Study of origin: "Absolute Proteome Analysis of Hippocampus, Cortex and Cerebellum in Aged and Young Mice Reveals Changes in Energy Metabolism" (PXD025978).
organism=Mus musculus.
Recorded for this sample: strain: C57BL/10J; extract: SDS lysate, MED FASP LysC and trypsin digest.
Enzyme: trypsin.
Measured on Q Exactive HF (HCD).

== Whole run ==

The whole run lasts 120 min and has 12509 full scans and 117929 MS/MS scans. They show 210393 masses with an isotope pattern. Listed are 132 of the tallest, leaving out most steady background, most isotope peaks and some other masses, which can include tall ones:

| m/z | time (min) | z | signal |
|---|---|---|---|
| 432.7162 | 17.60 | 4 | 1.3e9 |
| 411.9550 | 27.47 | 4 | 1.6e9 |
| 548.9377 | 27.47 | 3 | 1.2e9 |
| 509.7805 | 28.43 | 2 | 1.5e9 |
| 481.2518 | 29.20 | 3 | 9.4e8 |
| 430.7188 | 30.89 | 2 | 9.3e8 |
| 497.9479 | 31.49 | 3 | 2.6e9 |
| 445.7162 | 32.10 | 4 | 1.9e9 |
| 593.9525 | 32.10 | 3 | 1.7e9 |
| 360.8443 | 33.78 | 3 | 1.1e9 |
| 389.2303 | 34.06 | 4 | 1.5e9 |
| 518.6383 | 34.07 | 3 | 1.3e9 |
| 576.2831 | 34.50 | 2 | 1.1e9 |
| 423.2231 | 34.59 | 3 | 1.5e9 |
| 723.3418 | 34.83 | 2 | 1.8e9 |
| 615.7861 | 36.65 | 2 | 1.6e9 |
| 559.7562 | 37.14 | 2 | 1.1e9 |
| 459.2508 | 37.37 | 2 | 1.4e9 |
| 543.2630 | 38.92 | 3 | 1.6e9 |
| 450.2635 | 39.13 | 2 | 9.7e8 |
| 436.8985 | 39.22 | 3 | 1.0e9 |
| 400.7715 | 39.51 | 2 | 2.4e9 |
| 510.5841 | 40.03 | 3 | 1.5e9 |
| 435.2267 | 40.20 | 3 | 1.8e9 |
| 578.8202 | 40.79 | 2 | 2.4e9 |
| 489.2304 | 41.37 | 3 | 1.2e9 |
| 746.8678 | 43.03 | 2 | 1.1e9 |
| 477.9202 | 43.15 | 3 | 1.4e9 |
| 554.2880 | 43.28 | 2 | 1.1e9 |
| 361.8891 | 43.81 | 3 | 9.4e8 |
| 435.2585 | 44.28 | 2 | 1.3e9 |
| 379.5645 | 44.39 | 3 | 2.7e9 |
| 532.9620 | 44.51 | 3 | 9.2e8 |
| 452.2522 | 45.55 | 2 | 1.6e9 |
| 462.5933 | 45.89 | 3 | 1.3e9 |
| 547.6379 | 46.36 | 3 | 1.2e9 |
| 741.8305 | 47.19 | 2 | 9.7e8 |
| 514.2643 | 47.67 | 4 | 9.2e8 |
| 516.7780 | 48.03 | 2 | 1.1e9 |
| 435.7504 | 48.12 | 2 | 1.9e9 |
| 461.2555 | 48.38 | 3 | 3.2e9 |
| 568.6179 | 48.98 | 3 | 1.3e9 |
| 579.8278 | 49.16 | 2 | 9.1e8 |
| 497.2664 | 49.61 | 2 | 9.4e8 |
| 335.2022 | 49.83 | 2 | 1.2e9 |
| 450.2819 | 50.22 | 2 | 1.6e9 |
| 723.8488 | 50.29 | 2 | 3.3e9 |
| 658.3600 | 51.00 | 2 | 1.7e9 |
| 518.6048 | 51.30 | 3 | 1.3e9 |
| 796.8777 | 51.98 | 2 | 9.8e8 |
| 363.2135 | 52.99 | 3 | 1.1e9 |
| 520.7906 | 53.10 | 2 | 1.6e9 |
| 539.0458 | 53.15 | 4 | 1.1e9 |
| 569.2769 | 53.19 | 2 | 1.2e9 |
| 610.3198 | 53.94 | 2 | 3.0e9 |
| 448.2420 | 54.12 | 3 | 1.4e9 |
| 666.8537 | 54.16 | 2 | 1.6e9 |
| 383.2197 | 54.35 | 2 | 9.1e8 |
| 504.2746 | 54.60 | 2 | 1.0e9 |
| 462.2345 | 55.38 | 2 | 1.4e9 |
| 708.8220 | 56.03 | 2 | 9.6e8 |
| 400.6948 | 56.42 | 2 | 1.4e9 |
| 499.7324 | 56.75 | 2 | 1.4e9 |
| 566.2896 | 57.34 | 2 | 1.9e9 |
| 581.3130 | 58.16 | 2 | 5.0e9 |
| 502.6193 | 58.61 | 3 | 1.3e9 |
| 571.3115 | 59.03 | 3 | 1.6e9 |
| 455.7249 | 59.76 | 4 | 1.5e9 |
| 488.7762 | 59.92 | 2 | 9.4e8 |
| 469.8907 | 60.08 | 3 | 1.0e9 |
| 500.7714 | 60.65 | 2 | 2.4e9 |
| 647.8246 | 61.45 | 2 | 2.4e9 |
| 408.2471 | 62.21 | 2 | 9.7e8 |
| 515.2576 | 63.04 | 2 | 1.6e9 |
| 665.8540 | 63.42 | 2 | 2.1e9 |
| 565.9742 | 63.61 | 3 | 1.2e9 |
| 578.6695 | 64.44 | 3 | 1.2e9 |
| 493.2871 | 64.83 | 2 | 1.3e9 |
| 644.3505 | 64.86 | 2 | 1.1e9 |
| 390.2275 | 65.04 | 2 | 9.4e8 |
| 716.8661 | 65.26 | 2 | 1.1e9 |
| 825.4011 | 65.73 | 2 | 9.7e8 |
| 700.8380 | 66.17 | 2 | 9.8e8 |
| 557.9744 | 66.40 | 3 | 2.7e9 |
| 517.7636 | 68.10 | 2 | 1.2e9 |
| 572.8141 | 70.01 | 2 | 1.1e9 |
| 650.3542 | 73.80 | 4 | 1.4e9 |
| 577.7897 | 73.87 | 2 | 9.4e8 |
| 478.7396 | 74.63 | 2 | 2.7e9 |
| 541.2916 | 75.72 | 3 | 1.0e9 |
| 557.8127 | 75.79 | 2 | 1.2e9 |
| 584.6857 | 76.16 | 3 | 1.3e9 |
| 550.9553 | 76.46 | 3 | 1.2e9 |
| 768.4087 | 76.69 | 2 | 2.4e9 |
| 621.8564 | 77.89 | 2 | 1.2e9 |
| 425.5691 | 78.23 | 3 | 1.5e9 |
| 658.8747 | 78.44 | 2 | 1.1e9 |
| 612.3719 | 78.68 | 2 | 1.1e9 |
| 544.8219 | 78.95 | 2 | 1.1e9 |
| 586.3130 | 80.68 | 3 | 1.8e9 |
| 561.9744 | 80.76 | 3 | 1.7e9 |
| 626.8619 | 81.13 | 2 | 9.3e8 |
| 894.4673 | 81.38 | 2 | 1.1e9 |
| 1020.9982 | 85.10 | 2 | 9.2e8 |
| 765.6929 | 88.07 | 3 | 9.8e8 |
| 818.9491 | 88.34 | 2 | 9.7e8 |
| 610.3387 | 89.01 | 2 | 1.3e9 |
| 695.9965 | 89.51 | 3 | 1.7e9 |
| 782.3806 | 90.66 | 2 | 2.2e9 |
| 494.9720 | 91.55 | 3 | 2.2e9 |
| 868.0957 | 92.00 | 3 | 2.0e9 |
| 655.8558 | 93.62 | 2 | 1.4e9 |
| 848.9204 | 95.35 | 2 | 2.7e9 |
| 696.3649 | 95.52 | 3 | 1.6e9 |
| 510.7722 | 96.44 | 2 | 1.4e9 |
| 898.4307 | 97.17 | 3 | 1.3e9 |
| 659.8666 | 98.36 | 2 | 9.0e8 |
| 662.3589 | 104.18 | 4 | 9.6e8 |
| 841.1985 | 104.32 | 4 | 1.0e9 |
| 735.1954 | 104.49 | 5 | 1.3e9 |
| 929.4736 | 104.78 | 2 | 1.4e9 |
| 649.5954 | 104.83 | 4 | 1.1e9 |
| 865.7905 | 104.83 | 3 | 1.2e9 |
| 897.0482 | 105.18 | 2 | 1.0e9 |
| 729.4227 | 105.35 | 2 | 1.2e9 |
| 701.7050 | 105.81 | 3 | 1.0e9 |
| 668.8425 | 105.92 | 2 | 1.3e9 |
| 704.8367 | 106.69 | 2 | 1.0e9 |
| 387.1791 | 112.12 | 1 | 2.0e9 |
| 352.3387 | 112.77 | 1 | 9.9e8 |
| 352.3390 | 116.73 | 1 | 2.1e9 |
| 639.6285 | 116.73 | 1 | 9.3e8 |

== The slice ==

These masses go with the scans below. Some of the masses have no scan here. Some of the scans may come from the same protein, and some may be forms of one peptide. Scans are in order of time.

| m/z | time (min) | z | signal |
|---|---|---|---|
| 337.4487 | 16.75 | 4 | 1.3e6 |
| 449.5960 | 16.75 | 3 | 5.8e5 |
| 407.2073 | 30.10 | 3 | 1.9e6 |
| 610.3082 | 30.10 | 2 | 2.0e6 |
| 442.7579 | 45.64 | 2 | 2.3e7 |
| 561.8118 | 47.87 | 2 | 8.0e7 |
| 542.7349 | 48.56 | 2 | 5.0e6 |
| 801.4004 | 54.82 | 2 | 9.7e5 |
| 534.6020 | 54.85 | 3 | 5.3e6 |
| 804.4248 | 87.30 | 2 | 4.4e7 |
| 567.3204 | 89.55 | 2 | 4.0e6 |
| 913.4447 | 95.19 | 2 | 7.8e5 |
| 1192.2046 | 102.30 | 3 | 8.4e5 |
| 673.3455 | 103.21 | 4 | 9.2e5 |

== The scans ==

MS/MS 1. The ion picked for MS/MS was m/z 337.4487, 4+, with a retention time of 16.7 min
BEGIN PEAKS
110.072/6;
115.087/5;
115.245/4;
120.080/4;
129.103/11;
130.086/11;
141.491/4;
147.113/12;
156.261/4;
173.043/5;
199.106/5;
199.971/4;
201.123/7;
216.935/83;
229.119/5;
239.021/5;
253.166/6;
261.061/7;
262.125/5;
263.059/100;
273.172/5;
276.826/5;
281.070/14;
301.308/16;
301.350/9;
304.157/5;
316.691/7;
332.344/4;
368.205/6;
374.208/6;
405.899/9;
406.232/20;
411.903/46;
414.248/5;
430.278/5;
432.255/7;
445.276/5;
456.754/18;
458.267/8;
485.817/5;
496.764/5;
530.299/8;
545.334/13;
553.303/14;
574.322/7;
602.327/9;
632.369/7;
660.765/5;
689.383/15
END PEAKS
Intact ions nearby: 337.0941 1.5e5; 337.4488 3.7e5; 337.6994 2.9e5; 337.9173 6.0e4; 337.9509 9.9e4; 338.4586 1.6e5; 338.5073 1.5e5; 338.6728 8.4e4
Ion assignments:
  147.113 y1 +K
  432.255 y3 +RE
  545.334 y4 +I
  273.172 y4 2+
  632.369 y5 +S
  316.691 y5 2+
  689.383 y6 +G
  374.208 y10 3+
  411.903 y11 3+ +L
  458.267 b9 2+
  129.103 y1-H2O
  130.086 y1-NH3
  414.248 y3-H2O
Top hit: ILRTSSGSIREK
Estimated probability: 90%
Close rivals: IIRTSSGISREK [10%]
Another sequence also explains some of the peaks.
Protein: Protein FAM98A (Fam98a, Q3TJZ6)

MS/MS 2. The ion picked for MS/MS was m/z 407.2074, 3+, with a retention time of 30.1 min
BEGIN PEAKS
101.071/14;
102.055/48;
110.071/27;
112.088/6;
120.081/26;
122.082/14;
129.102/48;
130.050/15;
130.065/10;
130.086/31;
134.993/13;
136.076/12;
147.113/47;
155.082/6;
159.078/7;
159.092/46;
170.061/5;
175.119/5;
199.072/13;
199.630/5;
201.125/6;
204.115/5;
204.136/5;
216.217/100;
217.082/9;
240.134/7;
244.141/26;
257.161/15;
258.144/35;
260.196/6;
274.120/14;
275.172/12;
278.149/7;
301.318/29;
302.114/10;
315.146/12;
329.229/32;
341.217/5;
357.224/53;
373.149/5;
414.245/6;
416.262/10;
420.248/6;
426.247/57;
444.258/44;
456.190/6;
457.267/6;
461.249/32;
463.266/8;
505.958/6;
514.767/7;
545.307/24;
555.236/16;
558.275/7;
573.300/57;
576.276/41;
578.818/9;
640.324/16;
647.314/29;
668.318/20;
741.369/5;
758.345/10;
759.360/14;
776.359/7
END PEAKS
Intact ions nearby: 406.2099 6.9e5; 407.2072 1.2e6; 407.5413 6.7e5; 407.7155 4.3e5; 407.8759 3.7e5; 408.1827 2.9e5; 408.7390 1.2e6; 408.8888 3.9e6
Ion assignments:
  147.113 y1 +K
  275.172 y2 +Q
  461.249 y3 +W
  576.276 y4 +D
  647.314 y5 +A
  776.359 y6 +E
  244.141 b2 +RS
  357.224 b3 +L
  444.258 b4 +S
  573.300 b5 +E
  759.360 b7 +AD
  129.102 y1-H2O
  130.086 y1-NH3
  257.161 y2-H2O
  258.144 y2-NH3
  558.275 y4-H2O
  758.345 y6-H2O
  426.247 b4-H2O
  278.149 b5-H2O 2+
  329.229 a3
  416.262 a4
  545.307 a5
  199.072 internal SE-H2O
  201.125 internal SL
  217.082 internal SE
  274.120 internal DW-CO
  302.114 internal DW
  315.146 internal WQ
  373.149 internal ADW
  101.071 Imm-Q
  102.055 Imm-E
  112.088 Imm-R-NH3
  159.092 Imm-W
Top hit: RSLSEADWQK
Estimated probability: 99%
Protein: Methionine-R-sulfoxide reductase B2, mitochondrial (Msrb2, Q78J03)

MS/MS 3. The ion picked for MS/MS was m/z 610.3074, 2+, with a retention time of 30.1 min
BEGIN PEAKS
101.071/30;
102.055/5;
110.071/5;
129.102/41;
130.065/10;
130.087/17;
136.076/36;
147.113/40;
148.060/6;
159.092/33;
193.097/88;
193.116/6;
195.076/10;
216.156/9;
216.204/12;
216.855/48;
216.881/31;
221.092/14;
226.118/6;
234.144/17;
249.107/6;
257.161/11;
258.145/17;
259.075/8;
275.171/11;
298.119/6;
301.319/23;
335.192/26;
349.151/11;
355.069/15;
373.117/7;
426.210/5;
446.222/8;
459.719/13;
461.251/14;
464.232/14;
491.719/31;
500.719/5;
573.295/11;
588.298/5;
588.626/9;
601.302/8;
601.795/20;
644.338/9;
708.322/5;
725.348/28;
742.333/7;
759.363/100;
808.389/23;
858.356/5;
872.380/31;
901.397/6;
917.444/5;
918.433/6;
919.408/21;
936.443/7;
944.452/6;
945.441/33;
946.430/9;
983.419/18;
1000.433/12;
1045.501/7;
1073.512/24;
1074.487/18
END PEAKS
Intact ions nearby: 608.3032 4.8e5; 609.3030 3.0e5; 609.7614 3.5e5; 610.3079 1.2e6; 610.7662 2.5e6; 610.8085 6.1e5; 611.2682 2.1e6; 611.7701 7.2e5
Same neutral mass as scan 2, in a different charge state and at about the same time. The peaks in common include scan 2's b5, b7, y1, y2 and y3.
Ion assignments:
  147.113 y1 +K
  275.171 y2 +Q
  461.251 y3 +W
  573.295 b5
  644.338 b6 +A
  759.363 b7 +D
  945.441 b8 +W
  129.102 y1-H2O
  130.087 y1-NH3
  257.161 y2-H2O
  258.145 y2-NH3
  1045.501 y9-H2O
  742.333 b7-NH3
  917.444 a8
  601.302 parent-H2O 2+
  601.795 parent-NH3 2+
  101.071 Imm-Q
  102.055 Imm-E
  159.092 Imm-W
Top hit: RSLSEADWQK
Estimated probability: 99%
Protein: Methionine-R-sulfoxide reductase B2, mitochondrial (Msrb2, Q78J03)

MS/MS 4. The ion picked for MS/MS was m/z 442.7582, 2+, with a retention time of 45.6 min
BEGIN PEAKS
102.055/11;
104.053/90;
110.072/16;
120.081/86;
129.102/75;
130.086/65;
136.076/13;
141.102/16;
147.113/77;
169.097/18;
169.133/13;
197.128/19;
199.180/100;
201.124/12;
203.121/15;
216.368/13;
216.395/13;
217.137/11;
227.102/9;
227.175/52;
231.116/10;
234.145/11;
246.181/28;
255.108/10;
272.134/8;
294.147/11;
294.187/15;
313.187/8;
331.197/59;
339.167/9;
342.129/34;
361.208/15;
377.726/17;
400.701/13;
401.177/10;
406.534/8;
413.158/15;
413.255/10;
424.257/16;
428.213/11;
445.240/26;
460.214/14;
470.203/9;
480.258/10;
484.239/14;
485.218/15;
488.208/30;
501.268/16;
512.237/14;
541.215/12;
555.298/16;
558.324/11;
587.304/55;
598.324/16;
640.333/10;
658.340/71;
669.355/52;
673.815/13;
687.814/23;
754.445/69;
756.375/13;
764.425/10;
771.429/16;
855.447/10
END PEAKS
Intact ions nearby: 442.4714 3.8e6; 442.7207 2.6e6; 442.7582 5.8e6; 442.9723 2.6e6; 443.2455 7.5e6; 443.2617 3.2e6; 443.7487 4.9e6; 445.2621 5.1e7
Ion assignments:
  147.113 y1 +K
  246.181 y2 +V
  361.208 y3 +D
  587.304 y5 +PE
  658.340 y6 +A
  771.429 y7 +L
  227.175 b2 +LL
  129.102 y1-H2O
  130.086 y1-NH3
  640.333 y6-H2O
  199.180 a2
  342.129 internal PED
  102.055 Imm-E
Top hit: LLAPEDVK
Estimated probability: 99%
Protein: BTB/POZ domain-containing protein KCTD16 (Kctd16, Q5DTY9)

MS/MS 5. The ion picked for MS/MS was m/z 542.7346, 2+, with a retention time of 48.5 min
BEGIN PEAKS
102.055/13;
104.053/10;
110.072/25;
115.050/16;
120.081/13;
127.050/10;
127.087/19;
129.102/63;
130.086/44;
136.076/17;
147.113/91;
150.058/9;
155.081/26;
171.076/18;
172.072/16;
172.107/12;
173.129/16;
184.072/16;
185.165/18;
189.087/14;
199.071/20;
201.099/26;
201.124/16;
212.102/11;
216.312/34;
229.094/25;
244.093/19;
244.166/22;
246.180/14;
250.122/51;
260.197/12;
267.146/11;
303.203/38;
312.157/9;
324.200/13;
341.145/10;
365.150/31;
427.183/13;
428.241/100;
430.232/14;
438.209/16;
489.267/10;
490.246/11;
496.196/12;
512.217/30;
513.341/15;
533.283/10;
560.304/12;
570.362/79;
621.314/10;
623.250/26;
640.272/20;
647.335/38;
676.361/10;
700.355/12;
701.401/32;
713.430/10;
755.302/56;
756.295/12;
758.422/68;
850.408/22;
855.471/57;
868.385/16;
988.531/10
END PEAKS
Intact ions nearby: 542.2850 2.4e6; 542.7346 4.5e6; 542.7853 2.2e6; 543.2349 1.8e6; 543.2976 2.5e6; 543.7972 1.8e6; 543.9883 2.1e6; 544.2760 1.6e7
Ion assignments:
  147.113 y1 +K
  250.122 y2 +C
  365.150 y3 +D
  512.217 y4 +F
  640.272 y5 +Q
  755.302 y6 +D
  868.385 y7 +L
  129.102 y1-H2O
  130.086 y1-NH3
  623.250 y5-NH3
  199.071 b2-H2O
  312.157 b3-H2O
  427.183 b4-H2O
  102.055 a1
  189.087 a2
  120.081 Imm-F
Top hit: ESLDQFDCK
Estimated probability: 99%
Protein: Exportin-5 (Xpo5, Q924C1)

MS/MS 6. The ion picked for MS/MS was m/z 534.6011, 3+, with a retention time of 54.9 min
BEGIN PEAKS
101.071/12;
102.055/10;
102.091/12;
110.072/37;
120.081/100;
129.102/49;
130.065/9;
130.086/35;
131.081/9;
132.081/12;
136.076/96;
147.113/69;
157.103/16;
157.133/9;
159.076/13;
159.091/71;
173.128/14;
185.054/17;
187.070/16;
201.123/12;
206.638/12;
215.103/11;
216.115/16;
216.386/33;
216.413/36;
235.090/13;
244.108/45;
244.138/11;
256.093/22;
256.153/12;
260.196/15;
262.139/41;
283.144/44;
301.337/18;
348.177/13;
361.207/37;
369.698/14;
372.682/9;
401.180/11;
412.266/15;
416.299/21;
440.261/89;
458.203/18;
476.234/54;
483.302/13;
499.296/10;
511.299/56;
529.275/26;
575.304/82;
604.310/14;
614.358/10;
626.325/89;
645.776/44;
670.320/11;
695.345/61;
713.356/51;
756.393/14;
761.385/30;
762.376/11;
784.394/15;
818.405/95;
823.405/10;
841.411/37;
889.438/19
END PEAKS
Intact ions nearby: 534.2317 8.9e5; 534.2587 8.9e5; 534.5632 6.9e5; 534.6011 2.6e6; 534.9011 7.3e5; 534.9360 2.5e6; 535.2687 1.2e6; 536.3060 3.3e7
Ion assignments:
  147.113 y1 +K
  262.139 y2 +D
  361.207 y3 +V
  476.234 y4 +D
  575.304 y5 +V
  761.385 y6 +W
  818.405 y7 +G
  889.438 y8 +A
  244.138 b2 +RS
  440.261 b4 +PV
  511.299 b5 +A
  256.153 b5 2+
  626.325 b6 +D
  713.356 b7 +S
  784.394 b8 +A
  841.411 b9 +G
  129.102 y1-H2O
  130.086 y1-NH3
  372.682 y6-NH3 2+
  695.345 b7-H2O
  348.177 b7-H2O 2+
  823.405 b9-H2O
  412.266 a4
  483.302 a5
  756.393 a8
  131.081 internal SA-CO
  159.076 internal SA
  187.070 internal AD
  215.103 internal VD
  244.108 internal GW
  401.180 internal WVD
  458.203 internal GWVD
  159.091 Imm-W
Top hit: RSPVADSAGWVDVDK
Estimated probability: 99%
Protein: Sulfide:quinone oxidoreductase, mitochondrial (Sqor, Q9R112)

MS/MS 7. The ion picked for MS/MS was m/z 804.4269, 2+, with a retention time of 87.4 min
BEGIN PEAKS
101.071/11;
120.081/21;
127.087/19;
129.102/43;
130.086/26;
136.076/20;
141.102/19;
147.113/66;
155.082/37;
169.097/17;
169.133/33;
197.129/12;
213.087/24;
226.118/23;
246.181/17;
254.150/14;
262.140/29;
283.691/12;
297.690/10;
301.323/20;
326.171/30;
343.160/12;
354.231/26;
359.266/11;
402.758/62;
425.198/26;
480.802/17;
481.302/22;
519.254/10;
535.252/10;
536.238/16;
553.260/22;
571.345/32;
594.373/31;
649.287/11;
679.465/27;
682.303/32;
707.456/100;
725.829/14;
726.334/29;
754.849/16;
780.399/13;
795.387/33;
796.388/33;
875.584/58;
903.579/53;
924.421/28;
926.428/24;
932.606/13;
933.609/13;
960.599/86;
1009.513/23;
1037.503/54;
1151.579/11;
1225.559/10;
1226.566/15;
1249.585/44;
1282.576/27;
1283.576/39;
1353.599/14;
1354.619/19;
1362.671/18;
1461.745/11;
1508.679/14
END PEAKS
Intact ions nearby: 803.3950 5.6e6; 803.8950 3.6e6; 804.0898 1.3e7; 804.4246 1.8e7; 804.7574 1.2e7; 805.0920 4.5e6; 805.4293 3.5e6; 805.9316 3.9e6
Ion assignments:
  147.113 y1 +K
  246.181 y2 +V
  359.266 y3 +L
  571.345 y5 +PD
  924.421 b7
  1037.503 b8 +L
  519.254 b8 2+
  1249.585 b10 +PD
  1362.671 b11 +L
  1461.745 b12 +V
  129.102 y1-H2O
  130.086 y1-NH3
  1009.513 a8
  326.171 internal LPD
  101.071 Imm-Q
  120.081 Imm-F
  136.076 Imm-Y
Top hit: REAEYFQLPDLVK
Estimated probability: 99%
Protein: BTB/POZ domain-containing protein KCTD16 (Kctd16, Q5DTY9)

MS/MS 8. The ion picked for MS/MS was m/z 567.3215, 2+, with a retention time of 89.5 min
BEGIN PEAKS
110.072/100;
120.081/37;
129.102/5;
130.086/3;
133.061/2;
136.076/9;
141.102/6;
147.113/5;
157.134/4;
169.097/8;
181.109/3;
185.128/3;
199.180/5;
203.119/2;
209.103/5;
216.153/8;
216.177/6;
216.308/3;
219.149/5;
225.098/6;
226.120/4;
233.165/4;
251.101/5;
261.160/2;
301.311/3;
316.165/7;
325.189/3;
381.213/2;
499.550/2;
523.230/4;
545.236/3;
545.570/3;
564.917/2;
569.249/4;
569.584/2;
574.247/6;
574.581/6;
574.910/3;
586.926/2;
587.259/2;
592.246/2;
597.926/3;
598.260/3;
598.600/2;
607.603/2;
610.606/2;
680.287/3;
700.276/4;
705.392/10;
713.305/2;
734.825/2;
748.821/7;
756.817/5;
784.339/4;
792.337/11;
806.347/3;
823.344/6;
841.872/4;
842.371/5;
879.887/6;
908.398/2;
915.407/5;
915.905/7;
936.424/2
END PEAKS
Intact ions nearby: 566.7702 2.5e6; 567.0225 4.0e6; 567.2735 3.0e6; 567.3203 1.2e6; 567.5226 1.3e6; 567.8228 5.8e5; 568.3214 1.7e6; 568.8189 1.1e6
Ion assignments:
  147.113 y1 +K
  381.213 y3 +FS
  705.392 y6 +PQV
  169.097 b2 +PA
  316.165 b3 +F
  129.102 y1-H2O
  130.086 y1-NH3
  141.102 a2
  120.081 Imm-F
Top hit: PAFLPQVFSK
Estimated probability: 40%
Protein: Exportin-5 (Xpo5, Q924C1), if the peptide is right

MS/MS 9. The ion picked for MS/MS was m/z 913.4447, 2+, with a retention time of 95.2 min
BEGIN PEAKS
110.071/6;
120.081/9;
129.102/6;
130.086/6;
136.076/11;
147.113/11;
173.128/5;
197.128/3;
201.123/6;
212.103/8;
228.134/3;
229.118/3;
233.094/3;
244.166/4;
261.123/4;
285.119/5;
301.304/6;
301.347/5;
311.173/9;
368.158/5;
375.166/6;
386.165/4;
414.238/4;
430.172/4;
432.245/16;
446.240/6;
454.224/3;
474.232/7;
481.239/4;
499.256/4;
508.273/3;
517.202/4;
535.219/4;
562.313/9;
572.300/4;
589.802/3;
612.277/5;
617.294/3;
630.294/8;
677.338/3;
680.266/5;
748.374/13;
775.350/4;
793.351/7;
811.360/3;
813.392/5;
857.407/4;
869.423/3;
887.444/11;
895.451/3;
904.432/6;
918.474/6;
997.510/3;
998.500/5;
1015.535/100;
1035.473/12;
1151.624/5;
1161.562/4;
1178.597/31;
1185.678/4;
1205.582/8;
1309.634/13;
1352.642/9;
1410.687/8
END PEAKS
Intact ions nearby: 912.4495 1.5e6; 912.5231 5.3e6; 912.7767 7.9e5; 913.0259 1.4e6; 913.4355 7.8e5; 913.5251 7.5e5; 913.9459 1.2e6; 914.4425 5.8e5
Ion assignments:
  147.113 y1 +K
  432.245 y4 +PTS
  1035.473 y10
  1205.582 y12 +GI
  1352.642 y13 +F
  261.123 b2 +YP
  375.166 b3 +N
  474.232 b4 +V
  129.102 y1-H2O
  130.086 y1-NH3
  414.238 y4-H2O
  446.240 a4
  904.432 parent-H2O 2+
  228.134 internal GIG
  311.173 internal PNV
  120.081 Imm-F
  136.076 Imm-Y
Top hit: YPNVFGIGDCTNLPTSK
Estimated probability: 90%
Protein: Sulfide:quinone oxidoreductase, mitochondrial (Sqor, Q9R112)

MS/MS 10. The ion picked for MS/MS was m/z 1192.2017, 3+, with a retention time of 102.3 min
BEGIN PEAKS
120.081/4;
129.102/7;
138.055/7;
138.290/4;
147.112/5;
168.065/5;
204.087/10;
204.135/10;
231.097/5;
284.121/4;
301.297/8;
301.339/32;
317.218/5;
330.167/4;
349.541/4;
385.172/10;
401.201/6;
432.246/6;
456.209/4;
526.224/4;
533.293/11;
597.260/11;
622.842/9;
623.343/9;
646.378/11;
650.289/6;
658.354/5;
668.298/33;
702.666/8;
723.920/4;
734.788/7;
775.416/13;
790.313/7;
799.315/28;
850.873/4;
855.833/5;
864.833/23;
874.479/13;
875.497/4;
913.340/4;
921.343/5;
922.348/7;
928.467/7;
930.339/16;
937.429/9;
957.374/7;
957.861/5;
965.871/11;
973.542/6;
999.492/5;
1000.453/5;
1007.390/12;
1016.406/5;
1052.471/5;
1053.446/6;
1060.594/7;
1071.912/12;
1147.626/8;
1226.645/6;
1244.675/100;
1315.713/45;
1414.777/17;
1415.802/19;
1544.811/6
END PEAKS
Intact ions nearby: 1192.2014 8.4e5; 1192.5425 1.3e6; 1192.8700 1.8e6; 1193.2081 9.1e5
Ion assignments:
  147.112 y1 +K
  204.135 y2 +G
  317.218 y3 +L
  432.246 y4 +D
  533.293 y5 +T
  646.378 y6 +L
  775.416 y7 +E
  874.479 y8 +V
  973.542 y9 +V
  1060.594 y10 +S
  1147.626 y11 +S
  1244.675 y12 +P
  622.842 y12 2+
  1315.713 y13 +A
  658.354 y13 2+
  1414.777 y14 +V
  526.224 b5
  597.260 b6 +A
  668.298 b7 +A
  937.429 b10 +PTA
  1052.471 b11 +D
  734.788 b15 2+
  799.315 b16 2+ +E
  864.833 b17 2+ +M
  930.339 b18 2+ +M
  965.871 b19 2+ +A
  1016.406 b20 2+ +T
  129.102 y1-H2O
  1226.645 y12-H2O
  204.087 b4-H2O 2+
  650.289 b7-H2O
  790.313 b16-H2O 2+
  855.833 b17-H2O 2+
  921.343 b18-H2O 2+
  1007.390 b20-H2O 2+
  1071.912 b21-H2O 2+
  231.097 internal TE
  330.167 internal TEV
  385.172 internal PTAD
  401.201 internal ATEV
  623.343 y12 2+ isotope
Top hit: TADHTAAPTADGDDEEMMATEVAPSSVVELTDLGK
Estimated probability: 99%
Protein: Exportin-5 (Xpo5, Q924C1)

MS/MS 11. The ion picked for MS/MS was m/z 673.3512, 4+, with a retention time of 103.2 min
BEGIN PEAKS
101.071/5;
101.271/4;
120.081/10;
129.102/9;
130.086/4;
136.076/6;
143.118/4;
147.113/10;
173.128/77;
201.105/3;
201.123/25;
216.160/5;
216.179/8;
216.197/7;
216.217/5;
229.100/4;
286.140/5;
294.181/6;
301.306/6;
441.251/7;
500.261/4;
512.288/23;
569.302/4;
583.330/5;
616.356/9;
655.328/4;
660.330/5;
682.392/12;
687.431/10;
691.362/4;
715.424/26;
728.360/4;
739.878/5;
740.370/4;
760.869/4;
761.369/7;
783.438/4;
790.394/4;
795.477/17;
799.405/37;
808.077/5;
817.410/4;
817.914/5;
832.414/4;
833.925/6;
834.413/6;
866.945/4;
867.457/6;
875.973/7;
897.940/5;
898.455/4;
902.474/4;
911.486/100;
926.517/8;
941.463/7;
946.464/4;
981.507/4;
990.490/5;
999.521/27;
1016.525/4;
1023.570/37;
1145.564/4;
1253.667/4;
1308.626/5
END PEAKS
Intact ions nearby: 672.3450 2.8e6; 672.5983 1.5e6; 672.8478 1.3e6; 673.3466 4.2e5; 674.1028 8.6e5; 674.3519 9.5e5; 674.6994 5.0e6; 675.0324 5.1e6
Ion assignments: none
Top hit: unassigned

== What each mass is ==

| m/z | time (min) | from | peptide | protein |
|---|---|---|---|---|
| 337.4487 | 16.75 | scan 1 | ILRTSSGSIREK | Fam98a |
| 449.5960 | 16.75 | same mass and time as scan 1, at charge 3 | ILRTSSGSIREK | Fam98a |
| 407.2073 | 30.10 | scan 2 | RSLSEADWQK | Msrb2 |
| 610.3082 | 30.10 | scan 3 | RSLSEADWQK | Msrb2 |
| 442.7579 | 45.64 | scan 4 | LLAPEDVK | Kctd16 |
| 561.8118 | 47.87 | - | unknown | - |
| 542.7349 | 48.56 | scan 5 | ESLDQFDCK | Xpo5 |
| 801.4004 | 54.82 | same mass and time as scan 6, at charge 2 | RSPVADSAGWVDVDK | Sqor |
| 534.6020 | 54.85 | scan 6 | RSPVADSAGWVDVDK | Sqor |
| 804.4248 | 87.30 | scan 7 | REAEYFQLPDLVK | Kctd16 |
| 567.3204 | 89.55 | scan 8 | PAFLPQVFSK (only a guess) | Xpo5, if the peptide is right |
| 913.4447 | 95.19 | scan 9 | YPNVFGIGDCTNLPTSK | Sqor |
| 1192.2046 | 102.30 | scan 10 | TADHTAAPTADGDDEEMMATEVAPSSVVELTDLGK | Xpo5 |
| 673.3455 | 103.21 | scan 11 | unknown | - |

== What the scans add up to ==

- Scans 4 and 7: 2 peptides of BTB/POZ domain-containing protein KCTD16 (Kctd16, Q5DTY9). These scans cover residues 108-128 of its 427 residues.
- Scans 5 and 10: 2 peptides of Exportin-5 (Xpo5, Q924C1). These scans cover residues 982-1016 and 1124-1132 of its 1204 residues. Scan 8 may belong here too.
- Scans 6 and 9: 2 peptides of Sulfide:quinone oxidoreductase, mitochondrial (Sqor, Q9R112). These scans cover residues 306-320 and 328-344 of its 450 residues.